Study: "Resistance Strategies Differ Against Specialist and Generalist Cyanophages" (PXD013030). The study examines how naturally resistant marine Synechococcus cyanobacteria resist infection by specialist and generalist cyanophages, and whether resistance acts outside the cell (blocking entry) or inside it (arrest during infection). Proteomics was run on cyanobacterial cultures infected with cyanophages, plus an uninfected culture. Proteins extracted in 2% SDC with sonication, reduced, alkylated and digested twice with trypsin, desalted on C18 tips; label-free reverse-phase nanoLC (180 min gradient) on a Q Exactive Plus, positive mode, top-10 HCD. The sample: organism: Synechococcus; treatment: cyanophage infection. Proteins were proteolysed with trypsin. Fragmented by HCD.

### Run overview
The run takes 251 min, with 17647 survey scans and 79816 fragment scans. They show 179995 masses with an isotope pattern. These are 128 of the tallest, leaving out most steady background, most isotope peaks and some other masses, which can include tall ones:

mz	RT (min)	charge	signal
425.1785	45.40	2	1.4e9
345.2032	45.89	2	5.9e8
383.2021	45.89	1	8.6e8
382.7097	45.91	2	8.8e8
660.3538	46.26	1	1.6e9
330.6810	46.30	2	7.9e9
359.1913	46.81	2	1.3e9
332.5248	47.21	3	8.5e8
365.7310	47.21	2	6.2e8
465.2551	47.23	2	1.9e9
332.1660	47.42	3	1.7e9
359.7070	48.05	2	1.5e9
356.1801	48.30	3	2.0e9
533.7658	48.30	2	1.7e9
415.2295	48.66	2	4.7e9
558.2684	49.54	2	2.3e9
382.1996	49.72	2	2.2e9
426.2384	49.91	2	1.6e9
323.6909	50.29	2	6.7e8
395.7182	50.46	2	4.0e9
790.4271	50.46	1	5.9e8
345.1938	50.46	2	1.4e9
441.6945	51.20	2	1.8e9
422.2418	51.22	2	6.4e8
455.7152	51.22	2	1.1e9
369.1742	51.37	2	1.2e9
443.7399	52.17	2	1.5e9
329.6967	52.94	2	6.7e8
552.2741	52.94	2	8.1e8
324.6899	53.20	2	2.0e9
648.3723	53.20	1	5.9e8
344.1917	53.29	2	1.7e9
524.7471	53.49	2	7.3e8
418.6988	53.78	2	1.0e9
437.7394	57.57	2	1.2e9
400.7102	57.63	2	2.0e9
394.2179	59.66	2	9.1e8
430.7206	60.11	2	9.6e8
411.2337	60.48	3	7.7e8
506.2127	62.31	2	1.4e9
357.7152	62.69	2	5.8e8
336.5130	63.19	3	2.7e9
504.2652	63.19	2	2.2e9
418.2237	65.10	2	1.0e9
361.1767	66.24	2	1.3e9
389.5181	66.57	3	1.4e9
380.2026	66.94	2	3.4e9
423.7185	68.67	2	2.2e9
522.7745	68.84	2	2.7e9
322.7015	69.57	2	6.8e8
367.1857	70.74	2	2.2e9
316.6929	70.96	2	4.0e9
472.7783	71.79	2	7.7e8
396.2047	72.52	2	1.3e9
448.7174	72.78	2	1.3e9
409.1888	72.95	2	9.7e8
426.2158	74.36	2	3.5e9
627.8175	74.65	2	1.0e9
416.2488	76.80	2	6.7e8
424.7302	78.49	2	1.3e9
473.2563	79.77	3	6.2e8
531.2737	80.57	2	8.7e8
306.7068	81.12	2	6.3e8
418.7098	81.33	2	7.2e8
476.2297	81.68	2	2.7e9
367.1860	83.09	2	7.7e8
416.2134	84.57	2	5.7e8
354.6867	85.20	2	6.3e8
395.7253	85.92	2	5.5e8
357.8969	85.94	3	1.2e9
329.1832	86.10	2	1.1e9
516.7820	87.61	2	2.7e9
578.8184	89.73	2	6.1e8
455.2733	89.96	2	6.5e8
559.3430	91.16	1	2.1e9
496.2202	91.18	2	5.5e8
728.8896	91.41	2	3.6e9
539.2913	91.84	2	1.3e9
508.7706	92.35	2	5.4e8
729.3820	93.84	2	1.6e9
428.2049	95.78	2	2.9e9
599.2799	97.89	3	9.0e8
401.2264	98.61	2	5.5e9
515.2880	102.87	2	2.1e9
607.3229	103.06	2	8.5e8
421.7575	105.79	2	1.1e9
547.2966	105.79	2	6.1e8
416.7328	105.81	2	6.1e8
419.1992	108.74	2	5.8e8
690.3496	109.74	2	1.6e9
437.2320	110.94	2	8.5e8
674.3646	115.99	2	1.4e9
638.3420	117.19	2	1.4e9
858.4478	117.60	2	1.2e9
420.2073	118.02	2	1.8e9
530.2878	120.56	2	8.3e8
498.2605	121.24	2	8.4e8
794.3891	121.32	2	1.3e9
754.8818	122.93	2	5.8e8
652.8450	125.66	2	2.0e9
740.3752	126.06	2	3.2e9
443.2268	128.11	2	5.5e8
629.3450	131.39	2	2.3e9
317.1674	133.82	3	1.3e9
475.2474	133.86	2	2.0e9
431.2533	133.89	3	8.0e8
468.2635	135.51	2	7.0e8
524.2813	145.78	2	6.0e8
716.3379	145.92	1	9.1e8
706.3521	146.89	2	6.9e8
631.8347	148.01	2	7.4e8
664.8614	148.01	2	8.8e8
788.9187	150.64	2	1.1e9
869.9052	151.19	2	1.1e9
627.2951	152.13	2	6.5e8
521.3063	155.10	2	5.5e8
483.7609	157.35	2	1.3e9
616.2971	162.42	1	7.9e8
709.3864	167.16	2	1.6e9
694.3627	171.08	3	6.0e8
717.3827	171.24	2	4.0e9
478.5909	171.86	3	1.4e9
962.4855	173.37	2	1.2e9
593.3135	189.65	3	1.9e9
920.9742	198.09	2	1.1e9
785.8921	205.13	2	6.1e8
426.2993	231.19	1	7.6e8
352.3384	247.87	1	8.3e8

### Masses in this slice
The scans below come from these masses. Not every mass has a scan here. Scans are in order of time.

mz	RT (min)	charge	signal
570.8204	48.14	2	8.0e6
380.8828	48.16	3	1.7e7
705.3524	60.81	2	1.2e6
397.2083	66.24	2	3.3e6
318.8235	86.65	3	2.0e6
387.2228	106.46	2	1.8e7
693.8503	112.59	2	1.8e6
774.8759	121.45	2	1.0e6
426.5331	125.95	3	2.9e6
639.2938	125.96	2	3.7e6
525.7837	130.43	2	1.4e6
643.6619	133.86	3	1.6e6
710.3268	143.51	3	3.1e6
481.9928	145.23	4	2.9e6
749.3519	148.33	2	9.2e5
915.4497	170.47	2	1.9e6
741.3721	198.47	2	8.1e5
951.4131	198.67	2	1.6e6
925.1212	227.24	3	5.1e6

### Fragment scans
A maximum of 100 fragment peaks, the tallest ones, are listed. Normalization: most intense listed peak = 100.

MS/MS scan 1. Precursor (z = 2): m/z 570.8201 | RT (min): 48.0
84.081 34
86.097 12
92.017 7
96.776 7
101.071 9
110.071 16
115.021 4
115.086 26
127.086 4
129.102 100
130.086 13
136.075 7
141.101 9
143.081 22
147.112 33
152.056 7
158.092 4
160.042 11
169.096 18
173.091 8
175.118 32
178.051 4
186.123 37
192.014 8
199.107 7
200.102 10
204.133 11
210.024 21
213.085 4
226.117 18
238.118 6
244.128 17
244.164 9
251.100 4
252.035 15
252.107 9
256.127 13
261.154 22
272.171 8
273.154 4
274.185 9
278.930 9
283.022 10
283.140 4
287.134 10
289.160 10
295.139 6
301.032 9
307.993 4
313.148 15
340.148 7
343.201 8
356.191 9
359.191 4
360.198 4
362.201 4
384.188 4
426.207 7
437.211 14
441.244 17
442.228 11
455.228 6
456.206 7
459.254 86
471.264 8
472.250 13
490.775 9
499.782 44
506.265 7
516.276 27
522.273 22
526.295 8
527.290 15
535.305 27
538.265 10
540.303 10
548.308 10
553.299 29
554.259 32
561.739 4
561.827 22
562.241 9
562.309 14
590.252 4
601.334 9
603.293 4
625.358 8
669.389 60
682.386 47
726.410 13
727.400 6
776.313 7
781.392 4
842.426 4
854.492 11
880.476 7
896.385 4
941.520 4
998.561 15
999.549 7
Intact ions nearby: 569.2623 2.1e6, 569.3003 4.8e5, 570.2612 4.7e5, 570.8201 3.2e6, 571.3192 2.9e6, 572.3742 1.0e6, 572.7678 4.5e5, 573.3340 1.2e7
Leading candidate: AAGSK(cam)PIPTNK (confidence 90%)
What each peak is: {"y1": 147.11, "y2": 261.15, "y3": 362.20, "y4": 459.25, "y6": 669.39, "y9": 998.56, "y9^2+": 499.78, "y10^2+": 535.31, "b2": 143.08, "b3": 200.10, "b4": 287.13, "b5": 472.25, "b7": 682.39, "b9": 880.48, "y1-H2O": 129.10, "y1-NH3": 130.09, "y2-NH3": 244.13, "y4-H2O": 441.24, "y4-NH3": 442.23, "y9-H2O^2+": 490.78, "y10-H2O^2+": 526.30, "a2": 115.09, "prec-NH3^2+": 562.31, "internal PTN-H2O": 295.14, "internal PTN": 313.15, "immonium K-NH3": 84.08, "immonium L/I": 86.10}

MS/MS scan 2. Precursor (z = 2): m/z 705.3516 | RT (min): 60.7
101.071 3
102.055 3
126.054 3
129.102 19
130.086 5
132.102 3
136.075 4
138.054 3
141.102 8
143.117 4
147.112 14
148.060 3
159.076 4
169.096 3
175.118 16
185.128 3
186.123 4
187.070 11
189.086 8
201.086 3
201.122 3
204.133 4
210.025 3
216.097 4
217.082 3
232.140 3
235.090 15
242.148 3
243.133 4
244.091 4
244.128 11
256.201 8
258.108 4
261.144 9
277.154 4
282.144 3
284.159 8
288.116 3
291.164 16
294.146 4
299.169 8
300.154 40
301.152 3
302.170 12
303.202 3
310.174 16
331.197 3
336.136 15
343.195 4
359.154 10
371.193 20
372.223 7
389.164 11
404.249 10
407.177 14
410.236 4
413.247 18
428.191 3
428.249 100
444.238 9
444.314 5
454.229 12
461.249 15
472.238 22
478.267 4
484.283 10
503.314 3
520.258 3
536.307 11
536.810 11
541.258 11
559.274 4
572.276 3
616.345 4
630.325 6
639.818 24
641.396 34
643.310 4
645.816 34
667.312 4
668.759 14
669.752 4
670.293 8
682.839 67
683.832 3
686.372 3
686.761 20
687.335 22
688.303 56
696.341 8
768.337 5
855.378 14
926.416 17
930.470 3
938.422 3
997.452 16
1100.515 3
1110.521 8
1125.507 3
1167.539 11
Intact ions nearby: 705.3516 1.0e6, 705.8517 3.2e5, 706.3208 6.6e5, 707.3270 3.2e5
Leading candidate: K(glut)GLAASSQNEYK (confidence 90%)
What each peak is: {"y1": 147.11, "y2": 310.17, "y7": 855.38, "y7^2+": 428.19, "y8": 926.42, "y9": 997.45, "b2": 300.15, "b10": 1100.52, "y1-H2O": 129.10, "y1-NH3": 130.09, "b2-H2O": 282.14, "prec-H2O^2+": 696.34, "immonium Q": 101.07, "immonium E": 102.06, "immonium Y": 136.08}

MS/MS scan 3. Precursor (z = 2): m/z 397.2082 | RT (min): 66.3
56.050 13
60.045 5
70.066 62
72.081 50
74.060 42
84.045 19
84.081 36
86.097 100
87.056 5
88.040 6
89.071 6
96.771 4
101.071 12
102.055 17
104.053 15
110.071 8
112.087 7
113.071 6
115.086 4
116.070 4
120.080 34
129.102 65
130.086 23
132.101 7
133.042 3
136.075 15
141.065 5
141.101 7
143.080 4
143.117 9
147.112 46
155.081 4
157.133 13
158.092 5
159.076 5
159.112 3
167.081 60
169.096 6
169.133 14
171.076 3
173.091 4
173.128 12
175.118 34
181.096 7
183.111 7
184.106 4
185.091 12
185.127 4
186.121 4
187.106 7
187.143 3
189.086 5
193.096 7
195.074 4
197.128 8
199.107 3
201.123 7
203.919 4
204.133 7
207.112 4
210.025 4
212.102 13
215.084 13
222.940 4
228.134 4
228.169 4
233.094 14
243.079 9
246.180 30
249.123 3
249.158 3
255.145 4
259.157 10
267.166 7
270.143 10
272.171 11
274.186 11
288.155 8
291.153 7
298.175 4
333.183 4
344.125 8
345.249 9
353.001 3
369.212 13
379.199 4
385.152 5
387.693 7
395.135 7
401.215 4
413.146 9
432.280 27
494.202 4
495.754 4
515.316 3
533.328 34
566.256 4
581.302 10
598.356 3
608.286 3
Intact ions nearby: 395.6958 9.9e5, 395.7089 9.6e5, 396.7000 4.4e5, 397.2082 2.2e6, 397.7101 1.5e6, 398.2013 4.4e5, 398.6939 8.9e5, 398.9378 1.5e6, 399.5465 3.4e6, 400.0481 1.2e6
Leading candidate: EMTSVVK (confidence 98%)
What each peak is: {"y1": 147.11, "y2": 246.18, "y3": 345.25, "y4": 432.28, "y5": 533.33, "y5^2+": 267.17, "y1-H2O": 129.10, "y1-NH3": 130.09, "y2-H2O": 228.17, "y5-H2O": 515.32, "b2-H2O": 243.08, "b3-H2O": 344.13, "a1": 102.06, "a2": 233.09, "internal TSV-H2O": 270.14, "internal TSV": 288.16, "immonium S": 60.05, "immonium V": 72.08, "immonium T": 74.06, "immonium E-H2O": 84.05, "immonium K-NH3": 84.08, "immonium M": 104.05}

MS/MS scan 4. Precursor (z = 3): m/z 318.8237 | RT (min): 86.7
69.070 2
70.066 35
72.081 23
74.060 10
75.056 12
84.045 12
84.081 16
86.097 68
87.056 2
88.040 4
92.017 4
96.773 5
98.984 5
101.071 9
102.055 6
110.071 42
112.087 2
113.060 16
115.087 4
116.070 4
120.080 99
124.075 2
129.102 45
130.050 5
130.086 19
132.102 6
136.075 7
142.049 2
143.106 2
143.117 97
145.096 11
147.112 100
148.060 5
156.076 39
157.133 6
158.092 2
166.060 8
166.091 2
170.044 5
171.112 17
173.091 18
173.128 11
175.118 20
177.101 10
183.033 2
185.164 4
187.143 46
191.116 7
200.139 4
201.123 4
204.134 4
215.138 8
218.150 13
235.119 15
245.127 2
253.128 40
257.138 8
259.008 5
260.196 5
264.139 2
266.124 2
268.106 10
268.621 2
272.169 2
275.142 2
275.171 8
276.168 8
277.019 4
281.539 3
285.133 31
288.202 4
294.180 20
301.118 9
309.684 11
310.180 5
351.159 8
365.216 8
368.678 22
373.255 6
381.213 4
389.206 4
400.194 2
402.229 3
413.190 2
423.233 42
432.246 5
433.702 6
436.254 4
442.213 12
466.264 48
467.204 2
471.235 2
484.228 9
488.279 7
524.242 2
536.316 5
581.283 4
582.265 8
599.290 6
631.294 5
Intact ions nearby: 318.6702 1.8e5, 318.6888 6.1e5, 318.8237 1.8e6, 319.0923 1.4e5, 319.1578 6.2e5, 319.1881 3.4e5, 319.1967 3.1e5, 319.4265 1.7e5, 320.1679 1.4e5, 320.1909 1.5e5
Leading candidate: AFHQAFPH (confidence 98%)
What each peak is: {"y1": 156.08, "y2": 253.13, "y3": 400.19, "y4": 471.24, "y5": 599.29, "y6^2+": 368.68, "y7^2+": 442.21, "b4": 484.23, "y2-H2O": 235.12, "y5-NH3": 582.27, "y7-NH3^2+": 433.70, "b4-NH3": 467.20, "a2": 191.12, "internal FHQ": 413.19, "immonium P": 70.07, "immonium Q-NH3": 84.05, "immonium Q": 101.07, "immonium H": 110.07, "immonium F": 120.08}

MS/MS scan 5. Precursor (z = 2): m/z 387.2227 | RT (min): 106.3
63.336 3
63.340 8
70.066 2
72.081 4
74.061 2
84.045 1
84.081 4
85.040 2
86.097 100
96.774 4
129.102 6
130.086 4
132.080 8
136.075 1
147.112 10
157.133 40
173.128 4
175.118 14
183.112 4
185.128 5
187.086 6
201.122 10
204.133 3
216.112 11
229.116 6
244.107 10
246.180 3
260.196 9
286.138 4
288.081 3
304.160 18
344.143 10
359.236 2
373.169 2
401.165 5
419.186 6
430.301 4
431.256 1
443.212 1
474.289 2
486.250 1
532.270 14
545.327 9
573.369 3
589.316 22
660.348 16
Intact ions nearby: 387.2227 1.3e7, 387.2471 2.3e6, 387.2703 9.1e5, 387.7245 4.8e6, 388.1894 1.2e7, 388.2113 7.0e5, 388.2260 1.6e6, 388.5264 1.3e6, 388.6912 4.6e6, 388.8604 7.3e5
Leading candidate: LDDGILK (confidence 50%); LDDGLLK (confidence 50%)
What each peak is (first sequence): {"y1": 147.11, "y2": 260.20, "y4": 430.30, "y5": 545.33, "y6": 660.35, "b2": 229.12, "b3": 344.14, "b4": 401.17, "y1-H2O": 129.10, "y1-NH3": 130.09, "a2": 201.12, "a4": 373.17, "internal DGI": 286.14, "internal DDG": 288.08, "immonium K-NH3": 84.08, "immonium L/I": 86.10}

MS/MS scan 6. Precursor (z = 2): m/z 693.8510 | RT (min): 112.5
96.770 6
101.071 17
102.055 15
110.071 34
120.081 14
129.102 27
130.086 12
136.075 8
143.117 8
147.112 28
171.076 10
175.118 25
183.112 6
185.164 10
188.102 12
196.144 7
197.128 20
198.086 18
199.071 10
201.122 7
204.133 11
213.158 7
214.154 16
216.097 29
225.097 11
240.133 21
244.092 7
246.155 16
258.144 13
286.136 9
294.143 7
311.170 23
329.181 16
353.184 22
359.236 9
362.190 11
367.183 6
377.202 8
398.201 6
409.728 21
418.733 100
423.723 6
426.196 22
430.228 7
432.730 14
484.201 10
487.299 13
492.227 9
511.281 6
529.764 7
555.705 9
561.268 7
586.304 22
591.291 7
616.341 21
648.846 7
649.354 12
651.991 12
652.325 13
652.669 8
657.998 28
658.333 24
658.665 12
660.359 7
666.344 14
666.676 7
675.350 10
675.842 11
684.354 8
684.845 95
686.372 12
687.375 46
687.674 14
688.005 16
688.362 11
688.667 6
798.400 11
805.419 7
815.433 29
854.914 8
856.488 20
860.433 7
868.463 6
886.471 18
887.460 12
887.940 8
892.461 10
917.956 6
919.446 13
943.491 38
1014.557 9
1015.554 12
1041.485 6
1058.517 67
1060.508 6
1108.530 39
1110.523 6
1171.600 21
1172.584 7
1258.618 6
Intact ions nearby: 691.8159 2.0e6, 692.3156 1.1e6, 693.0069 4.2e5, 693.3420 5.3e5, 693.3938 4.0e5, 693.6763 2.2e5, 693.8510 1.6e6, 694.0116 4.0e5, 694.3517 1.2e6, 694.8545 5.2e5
Leading candidate: QSLN(deam)GAQAEQLAR (confidence 99%)
What each peak is: {"y1": 175.12, "y2": 246.16, "y3": 359.24, "y4": 487.30, "y5": 616.34, "y6": 687.38, "y7": 815.43, "y8": 886.47, "y9": 943.49, "y10": 1058.52, "y10^2+": 529.76, "y11": 1171.60, "y11^2+": 586.30, "b2": 216.10, "b3": 329.18, "y7-NH3": 798.40, "y8-H2O": 868.46, "y10-NH3": 1041.49, "b2-H2O": 198.09, "b2-NH3": 199.07, "b3-H2O": 311.17, "b4-H2O": 426.20, "b5-NH3": 484.20, "a1": 101.07, "a2": 188.10, "prec-H2O^2+": 684.85, "internal N(deam)GA": 244.09, "internal LN(deam)G": 286.14, "immonium E": 102.06}

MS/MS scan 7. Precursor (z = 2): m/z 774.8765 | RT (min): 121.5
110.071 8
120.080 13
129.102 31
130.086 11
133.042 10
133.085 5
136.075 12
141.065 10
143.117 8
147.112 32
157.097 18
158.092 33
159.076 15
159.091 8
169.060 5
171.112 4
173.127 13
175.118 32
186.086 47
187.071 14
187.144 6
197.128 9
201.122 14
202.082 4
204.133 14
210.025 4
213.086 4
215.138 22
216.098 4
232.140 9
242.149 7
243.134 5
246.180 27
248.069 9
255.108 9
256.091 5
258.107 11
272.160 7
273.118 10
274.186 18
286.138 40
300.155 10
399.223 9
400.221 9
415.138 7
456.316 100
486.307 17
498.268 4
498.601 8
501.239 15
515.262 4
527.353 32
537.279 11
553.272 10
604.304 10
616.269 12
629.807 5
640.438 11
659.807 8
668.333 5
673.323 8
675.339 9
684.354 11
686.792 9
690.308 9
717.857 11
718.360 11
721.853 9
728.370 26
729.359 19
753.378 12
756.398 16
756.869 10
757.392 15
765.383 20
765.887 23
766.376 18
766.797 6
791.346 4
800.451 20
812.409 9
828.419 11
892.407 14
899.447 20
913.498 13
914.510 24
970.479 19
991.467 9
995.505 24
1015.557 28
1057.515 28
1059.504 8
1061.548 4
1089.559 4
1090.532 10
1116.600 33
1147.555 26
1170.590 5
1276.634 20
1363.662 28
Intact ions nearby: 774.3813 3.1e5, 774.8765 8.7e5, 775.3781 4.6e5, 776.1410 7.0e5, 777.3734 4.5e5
Leading candidate: NASC(cam)TTNC(cam)LAPIVK (confidence 99%)
What each peak is: {"y1": 147.11, "y2": 246.18, "y4": 456.32, "y5": 527.35, "y6": 640.44, "y8": 914.51, "y9": 1015.56, "y10": 1116.60, "y11": 1276.63, "y12": 1363.66, "y13^2+": 717.86, "b2": 186.09, "b3": 273.12, "y1-H2O": 129.10, "y1-NH3": 130.09, "b2-NH3": 169.06, "b3-H2O": 255.11, "b3-NH3": 256.09, "b4-H2O": 415.14, "a2": 158.09, "immonium C(cam)": 133.04, "y13^2+ isotope": 718.36}

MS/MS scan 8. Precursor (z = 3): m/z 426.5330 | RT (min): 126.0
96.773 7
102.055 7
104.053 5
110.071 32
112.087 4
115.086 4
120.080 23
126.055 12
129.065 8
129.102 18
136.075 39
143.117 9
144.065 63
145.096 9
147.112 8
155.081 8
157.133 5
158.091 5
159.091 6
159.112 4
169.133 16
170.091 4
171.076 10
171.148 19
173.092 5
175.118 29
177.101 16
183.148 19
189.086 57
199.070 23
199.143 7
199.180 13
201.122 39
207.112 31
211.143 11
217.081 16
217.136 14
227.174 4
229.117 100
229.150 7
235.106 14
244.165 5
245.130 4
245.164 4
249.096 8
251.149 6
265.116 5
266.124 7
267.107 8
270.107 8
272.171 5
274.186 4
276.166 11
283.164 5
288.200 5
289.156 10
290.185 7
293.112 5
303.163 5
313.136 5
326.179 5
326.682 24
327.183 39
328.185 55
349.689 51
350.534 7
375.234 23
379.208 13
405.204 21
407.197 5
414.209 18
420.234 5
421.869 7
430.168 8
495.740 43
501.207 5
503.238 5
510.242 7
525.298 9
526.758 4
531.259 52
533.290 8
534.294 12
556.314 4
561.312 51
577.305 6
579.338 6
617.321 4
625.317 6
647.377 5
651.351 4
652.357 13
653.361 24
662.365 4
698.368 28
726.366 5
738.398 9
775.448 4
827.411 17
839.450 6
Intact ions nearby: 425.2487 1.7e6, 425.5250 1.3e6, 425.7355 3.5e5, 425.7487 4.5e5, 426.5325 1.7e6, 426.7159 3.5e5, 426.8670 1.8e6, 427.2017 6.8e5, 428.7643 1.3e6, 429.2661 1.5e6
Leading candidate: DTAYEHWVTR (confidence 99%)
What each peak is: {"y1": 175.12, "y2": 276.17, "y3": 375.23, "y4": 561.31, "y5": 698.37, "y5^2+": 349.69, "y6": 827.41, "y6^2+": 414.21, "y7^2+": 495.74, "y8^2+": 531.26, "b2": 217.08, "y1-NH3": 158.09, "y6-H2O^2+": 405.20, "b2-H2O": 199.07, "b3-H2O": 270.11, "a2": 189.09, "internal YEH": 430.17, "internal AYEH": 501.21, "immonium E": 102.06, "immonium H": 110.07, "immonium R-NH3": 112.09, "immonium Y": 136.08, "immonium W": 159.09}

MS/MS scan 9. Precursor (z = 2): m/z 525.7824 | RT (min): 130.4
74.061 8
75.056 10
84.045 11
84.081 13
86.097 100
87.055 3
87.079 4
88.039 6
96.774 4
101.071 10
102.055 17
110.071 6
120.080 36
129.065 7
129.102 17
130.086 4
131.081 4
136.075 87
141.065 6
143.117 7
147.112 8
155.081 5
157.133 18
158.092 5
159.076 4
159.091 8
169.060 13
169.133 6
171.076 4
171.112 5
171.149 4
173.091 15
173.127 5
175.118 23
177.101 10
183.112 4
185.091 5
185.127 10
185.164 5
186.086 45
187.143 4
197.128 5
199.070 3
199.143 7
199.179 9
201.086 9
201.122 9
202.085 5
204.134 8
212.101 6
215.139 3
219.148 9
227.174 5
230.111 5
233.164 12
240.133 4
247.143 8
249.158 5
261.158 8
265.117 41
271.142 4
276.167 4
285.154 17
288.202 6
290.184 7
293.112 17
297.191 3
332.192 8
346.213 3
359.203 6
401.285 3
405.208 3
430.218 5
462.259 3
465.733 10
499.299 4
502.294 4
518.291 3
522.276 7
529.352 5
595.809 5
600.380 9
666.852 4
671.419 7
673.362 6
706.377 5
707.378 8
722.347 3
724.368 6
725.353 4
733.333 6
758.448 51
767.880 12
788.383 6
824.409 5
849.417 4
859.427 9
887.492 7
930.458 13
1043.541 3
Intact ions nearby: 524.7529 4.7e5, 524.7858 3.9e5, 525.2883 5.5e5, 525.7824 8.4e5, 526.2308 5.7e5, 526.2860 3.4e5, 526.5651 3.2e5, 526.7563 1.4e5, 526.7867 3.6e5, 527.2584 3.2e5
Leading candidate: YESAAQLLR (confidence 99%)
What each peak is: {"y1": 175.12, "y2": 288.20, "y3": 401.29, "y5": 600.38, "y6": 671.42, "y7": 758.45, "y8": 887.49, "b2": 293.11, "y1-NH3": 158.09, "a2": 265.12, "internal SAA-H2O": 212.10, "internal SAA": 230.11, "immonium E-H2O": 84.05, "immonium L/I": 86.10, "immonium Q": 101.07, "immonium E": 102.06, "immonium Y": 136.08}

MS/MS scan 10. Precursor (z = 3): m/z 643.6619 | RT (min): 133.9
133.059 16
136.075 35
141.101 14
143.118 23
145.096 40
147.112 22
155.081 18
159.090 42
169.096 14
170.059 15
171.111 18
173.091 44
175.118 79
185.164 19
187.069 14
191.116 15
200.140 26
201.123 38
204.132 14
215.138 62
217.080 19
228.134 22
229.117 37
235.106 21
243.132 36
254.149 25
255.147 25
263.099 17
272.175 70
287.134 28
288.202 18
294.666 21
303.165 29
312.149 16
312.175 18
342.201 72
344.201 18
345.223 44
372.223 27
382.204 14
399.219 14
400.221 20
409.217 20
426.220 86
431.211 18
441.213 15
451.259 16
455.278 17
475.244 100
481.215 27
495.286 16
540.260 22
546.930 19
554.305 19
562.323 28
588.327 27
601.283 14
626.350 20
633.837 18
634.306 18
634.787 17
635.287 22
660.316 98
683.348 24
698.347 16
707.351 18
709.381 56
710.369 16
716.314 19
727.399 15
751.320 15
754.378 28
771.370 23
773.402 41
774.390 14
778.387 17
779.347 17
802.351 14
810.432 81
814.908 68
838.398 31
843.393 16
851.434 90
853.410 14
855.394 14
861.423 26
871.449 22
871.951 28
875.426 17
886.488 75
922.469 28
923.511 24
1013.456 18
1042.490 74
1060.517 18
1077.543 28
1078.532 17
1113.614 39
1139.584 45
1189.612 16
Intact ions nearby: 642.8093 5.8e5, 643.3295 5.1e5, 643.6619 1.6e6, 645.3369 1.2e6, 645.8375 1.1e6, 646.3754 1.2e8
Leading candidate: WLSTNHGPIAPAELEHR as its M+1 isotope (confidence 99%)
What each peak is: {"y1": 175.12, "y2": 312.18, "y4": 554.31, "y5": 683.35, "y6": 754.38, "y7": 851.43, "y7^2+": 426.22, "y8": 922.47, "y15^2+": 814.91, "y16^2+": 871.45, "b10": 1077.54, "b7-NH3": 779.35, "b10-NH3": 1060.52, "a2": 272.18, "immonium W": 159.09, "y16^2+ isotope": 871.95}

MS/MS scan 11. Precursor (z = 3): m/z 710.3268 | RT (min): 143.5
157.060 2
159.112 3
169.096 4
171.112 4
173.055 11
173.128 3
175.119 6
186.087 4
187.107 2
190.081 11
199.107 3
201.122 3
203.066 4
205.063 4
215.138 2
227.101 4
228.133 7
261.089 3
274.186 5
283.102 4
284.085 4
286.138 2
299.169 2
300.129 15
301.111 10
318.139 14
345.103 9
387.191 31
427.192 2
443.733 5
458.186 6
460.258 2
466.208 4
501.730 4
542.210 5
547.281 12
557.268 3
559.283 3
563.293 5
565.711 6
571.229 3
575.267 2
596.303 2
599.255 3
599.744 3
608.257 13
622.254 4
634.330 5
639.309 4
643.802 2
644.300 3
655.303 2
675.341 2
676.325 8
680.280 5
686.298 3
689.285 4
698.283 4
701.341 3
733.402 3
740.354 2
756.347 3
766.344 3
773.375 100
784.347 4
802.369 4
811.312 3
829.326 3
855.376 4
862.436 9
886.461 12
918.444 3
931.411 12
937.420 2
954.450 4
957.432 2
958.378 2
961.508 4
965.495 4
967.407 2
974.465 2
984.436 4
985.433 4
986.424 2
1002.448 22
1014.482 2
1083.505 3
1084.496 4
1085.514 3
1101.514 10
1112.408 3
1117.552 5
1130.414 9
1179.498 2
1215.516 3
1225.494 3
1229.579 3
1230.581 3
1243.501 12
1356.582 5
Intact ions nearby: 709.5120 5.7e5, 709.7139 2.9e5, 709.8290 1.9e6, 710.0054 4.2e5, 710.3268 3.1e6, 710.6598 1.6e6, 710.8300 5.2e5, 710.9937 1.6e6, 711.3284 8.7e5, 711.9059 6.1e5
Leading candidate: EM(ox)HQGVMEDGLLPESGEVR (confidence 95%)
What each peak is: {"y1": 175.12, "y2": 274.19, "y4": 460.26, "y5": 547.28, "y6": 676.33, "y7": 773.38, "y7^2+": 387.19, "y8": 886.46, "y8^2+": 443.73, "b4": 542.21, "b6": 698.28, "b7": 829.33, "b8": 958.38, "b10": 1130.41, "b10^2+": 565.71, "b11": 1243.50, "b11^2+": 622.25, "b12": 1356.58, "y7-NH3": 756.35, "y17-NH3^2+": 918.44, "b6-H2O": 680.28, "b7-H2O": 811.31, "b10-H2O": 1112.41, "b11-CH4SO": 1179.50, "b11-H2O": 1225.49, "internal GL": 171.11, "internal DG": 173.06, "internal QG": 186.09, "internal PE-CO": 199.11, "internal PE": 227.10, "internal ME": 261.09, "internal DGL": 286.14}

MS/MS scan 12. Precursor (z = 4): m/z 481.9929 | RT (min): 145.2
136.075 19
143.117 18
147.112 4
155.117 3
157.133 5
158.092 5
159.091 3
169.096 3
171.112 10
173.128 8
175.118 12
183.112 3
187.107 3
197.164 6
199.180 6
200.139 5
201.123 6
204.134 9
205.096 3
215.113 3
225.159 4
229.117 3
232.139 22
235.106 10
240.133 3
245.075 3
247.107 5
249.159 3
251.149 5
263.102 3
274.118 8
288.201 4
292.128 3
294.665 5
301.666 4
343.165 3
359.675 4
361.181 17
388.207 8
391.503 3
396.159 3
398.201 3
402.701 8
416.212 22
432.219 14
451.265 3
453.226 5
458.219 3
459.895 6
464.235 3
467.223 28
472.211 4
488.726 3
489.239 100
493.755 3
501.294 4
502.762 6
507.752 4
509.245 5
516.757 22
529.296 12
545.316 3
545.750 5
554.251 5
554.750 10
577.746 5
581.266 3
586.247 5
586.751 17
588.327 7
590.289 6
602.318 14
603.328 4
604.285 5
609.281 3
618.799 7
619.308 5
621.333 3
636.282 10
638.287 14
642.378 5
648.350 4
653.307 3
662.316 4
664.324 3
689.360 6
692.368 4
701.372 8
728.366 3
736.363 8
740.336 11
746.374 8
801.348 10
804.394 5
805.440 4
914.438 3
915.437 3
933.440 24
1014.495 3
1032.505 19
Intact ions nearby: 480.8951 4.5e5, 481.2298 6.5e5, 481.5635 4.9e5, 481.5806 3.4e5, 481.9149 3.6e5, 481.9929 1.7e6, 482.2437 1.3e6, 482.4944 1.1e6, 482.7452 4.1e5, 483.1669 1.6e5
Leading candidate: LHHISTDEVFGSLGAEGR (confidence 99%)
What each peak is: {"y1": 175.12, "y2": 232.14, "y3": 361.18, "y4": 432.22, "y5": 489.24, "y6": 602.32, "y6^2+": 301.67, "y8": 746.37, "b2": 251.15, "b3": 388.21, "b4": 501.29, "b5": 588.33, "b5^2+": 294.67, "b7": 804.39, "b7^2+": 402.70, "b8": 933.44, "b8^2+": 467.22, "b9": 1032.51, "b9^2+": 516.76, "b10^2+": 590.29, "b11^2+": 618.80, "b12^2+": 662.32, "y1-NH3": 158.09, "y2-NH3": 215.11, "y5-NH3": 472.21, "y8-H2O": 728.37, "b8-H2O^2+": 458.22, "b9-H2O": 1014.50, "b9-H2O^2+": 507.75, "b12-H2O^2+": 653.31, "internal LG-CO": 143.12, "internal LG": 171.11, "internal IS-CO": 173.13, "internal IS-H2O": 183.11, "internal IS": 201.12, "internal FG": 205.10, "internal EV": 229.12, "internal DE": 245.08, "internal FGS-H2O": 274.12, "internal FGS": 292.13}

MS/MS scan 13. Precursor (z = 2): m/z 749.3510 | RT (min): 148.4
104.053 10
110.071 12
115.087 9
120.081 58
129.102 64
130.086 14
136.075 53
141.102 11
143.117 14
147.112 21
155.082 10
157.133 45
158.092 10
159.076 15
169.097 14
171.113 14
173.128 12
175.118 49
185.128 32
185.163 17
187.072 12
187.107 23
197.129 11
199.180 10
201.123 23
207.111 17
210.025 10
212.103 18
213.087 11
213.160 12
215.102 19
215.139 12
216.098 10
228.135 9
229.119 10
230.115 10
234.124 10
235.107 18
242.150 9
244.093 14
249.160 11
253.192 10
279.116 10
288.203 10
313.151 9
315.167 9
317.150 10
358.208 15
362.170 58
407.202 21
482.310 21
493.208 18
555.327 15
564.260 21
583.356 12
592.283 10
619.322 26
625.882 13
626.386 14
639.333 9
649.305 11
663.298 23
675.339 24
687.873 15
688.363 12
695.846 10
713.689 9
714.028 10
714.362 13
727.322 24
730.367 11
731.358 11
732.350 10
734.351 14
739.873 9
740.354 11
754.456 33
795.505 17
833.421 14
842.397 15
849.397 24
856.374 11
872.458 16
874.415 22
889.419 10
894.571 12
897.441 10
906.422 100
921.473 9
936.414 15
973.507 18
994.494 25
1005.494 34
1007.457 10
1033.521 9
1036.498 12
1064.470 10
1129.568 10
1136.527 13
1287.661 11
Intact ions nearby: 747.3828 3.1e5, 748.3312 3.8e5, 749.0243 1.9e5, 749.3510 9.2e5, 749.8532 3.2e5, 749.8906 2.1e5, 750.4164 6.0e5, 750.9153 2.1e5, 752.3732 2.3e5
Leading candidate: DVFMVGVSGSTENR (confidence 99%)
What each peak is: {"y1": 175.12, "y6": 663.30, "y8": 849.40, "y9": 906.42, "y10": 1005.49, "y11": 1136.53, "b2": 215.10, "b3": 362.17, "b4": 493.21, "b5": 592.28, "b6": 649.31, "y1-NH3": 158.09, "y9-NH3": 889.42, "b7-H2O": 730.37, "b9-H2O": 874.42, "a2": 187.11, "prec-H2O^2+": 740.35, "immonium M": 104.05, "immonium F": 120.08}

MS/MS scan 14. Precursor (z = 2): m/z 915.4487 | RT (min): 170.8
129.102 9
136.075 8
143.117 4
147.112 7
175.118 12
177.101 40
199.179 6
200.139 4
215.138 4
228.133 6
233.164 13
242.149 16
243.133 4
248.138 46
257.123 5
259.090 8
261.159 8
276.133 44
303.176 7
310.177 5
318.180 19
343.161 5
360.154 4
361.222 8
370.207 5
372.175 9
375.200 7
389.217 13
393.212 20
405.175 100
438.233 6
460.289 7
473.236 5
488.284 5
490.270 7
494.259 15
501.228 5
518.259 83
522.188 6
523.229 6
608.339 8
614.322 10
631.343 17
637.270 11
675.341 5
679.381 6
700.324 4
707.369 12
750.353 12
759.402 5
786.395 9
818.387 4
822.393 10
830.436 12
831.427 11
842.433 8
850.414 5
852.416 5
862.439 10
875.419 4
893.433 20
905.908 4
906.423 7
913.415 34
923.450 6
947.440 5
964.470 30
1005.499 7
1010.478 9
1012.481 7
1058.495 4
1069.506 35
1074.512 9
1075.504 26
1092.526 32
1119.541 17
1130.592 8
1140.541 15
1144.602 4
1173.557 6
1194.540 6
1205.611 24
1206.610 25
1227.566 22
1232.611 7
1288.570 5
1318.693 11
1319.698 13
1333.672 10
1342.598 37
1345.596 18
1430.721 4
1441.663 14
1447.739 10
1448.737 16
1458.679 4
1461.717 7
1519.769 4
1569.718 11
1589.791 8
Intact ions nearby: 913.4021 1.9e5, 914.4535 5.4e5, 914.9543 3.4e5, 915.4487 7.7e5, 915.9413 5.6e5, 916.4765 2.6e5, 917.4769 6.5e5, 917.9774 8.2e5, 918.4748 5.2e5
Leading candidate: FLGAVDSAGVYLNC(cam)STR (confidence 99%)
What each peak is: {"y1": 175.12, "y4": 523.23, "y5": 637.27, "y6": 750.35, "y7": 913.42, "y8": 1012.48, "y9": 1069.51, "y10": 1140.54, "y11": 1227.57, "y12": 1342.60, "y13": 1441.66, "y15": 1569.72, "b2": 261.16, "b3": 318.18, "b4": 389.22, "b5": 488.28, "a2": 233.16, "a4": 361.22, "a5": 460.29, "internal GAV": 228.13, "internal LGA": 242.15, "internal GAVD": 343.16, "immonium Y": 136.08}

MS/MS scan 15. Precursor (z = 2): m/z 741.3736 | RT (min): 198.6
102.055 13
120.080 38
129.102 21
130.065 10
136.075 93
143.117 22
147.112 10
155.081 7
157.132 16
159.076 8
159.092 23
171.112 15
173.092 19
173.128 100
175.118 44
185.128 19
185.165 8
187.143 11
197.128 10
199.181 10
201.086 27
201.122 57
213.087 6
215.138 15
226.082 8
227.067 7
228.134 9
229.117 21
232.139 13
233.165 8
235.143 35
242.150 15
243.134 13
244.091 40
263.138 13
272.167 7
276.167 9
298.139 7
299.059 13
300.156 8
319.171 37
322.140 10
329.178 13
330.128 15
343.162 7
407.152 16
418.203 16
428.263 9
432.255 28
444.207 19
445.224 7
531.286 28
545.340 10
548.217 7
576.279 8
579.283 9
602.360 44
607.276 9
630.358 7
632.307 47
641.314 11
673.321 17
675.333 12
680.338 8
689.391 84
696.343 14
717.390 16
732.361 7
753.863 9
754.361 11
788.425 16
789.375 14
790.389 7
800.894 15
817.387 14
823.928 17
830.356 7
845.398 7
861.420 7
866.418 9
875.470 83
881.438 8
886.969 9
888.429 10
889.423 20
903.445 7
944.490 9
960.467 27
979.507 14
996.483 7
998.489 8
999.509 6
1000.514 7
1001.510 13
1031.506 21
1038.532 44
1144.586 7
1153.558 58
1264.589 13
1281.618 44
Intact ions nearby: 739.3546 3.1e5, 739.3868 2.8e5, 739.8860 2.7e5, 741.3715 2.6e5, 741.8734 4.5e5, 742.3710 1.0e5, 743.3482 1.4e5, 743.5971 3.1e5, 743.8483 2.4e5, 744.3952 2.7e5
Leading candidate: TVQDYWSGLISGR (confidence 99%)
What each peak is: {"y1": 175.12, "y2": 232.14, "y3": 319.17, "y4": 432.26, "y5": 545.34, "y6": 602.36, "y7": 689.39, "y8": 875.47, "y9": 1038.53, "y10": 1153.56, "y11": 1281.62, "y11^2+": 641.31, "b2": 201.12, "b3": 329.18, "b4": 444.21, "y11-NH3": 1264.59, "y11-H2O^2+": 632.31, "a2": 173.13, "prec-H2O^2+": 732.36, "internal GL-CO": 143.12, "internal GL": 171.11, "internal VQ": 228.13, "internal QD": 244.09, "internal VQD": 343.16, "internal QDY": 407.15, "immonium Y": 136.08, "immonium W": 159.09}

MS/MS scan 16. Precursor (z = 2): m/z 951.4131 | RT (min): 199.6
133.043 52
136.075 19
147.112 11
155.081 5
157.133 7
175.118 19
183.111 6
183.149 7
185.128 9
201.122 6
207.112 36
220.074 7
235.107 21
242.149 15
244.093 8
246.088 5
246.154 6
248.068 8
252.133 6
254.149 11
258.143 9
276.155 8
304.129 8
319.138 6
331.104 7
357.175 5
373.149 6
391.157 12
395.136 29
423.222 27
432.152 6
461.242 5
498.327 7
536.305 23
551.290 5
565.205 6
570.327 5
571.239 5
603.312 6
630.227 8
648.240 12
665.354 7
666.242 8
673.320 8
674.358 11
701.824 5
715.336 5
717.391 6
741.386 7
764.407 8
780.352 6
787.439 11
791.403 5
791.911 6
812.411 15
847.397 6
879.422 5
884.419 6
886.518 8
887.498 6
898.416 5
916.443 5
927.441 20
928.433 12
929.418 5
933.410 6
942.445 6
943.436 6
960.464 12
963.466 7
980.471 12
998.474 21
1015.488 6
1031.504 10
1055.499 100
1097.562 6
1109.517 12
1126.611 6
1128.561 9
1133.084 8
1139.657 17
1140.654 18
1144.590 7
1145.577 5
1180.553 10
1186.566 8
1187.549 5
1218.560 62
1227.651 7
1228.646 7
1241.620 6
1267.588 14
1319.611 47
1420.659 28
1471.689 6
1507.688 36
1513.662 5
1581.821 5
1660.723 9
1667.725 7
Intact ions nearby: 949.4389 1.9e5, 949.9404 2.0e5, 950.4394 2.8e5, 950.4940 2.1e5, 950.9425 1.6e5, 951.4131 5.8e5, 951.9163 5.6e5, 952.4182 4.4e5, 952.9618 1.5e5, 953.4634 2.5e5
Leading candidate: SFC(cam)STTYGADFELFEK (confidence 99%)
What each peak is: {"y1": 147.11, "y2": 276.16, "y3": 423.22, "y4": 536.31, "y5": 665.35, "y6": 812.41, "y7": 927.44, "y8": 998.47, "y9": 1055.50, "y10": 1218.56, "y11": 1319.61, "y12": 1420.66, "y13": 1507.69, "y14": 1667.73, "b2": 235.11, "b3": 395.14, "y2-H2O": 258.14, "y8-H2O": 980.47, "y12-H2O^2+": 701.82, "b5-H2O": 565.21, "a2": 207.11, "internal C(cam)S-CO": 220.07, "internal GAD": 244.09, "internal C(cam)S": 248.07, "internal GADF": 391.16, "immonium C(cam)": 133.04, "immonium Y": 136.08}

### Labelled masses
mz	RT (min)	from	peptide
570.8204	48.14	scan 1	AAGSK(cam)PIPTNK
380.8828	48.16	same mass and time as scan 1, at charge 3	AAGSK(cam)PIPTNK
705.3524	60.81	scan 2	K(glut)GLAASSQNEYK
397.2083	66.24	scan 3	EMTSVVK
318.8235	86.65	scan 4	AFHQAFPH
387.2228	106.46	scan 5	LDDGILK (I or L uncertain)
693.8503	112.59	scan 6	QSLN(deam)GAQAEQLAR
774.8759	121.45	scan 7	NASC(cam)TTNC(cam)LAPIVK
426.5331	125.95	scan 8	DTAYEHWVTR
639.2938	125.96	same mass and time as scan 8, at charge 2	DTAYEHWVTR
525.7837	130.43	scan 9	YESAAQLLR
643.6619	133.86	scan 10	WLSTNHGPIAPAELEHR as its M+1 isotope
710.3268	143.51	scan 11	EM(ox)HQGVMEDGLLPESGEVR
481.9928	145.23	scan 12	LHHISTDEVFGSLGAEGR
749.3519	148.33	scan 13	DVFMVGVSGSTENR
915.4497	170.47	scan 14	FLGAVDSAGVYLNC(cam)STR
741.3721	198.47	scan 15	TVQDYWSGLISGR
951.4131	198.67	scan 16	SFC(cam)STTYGADFELFEK
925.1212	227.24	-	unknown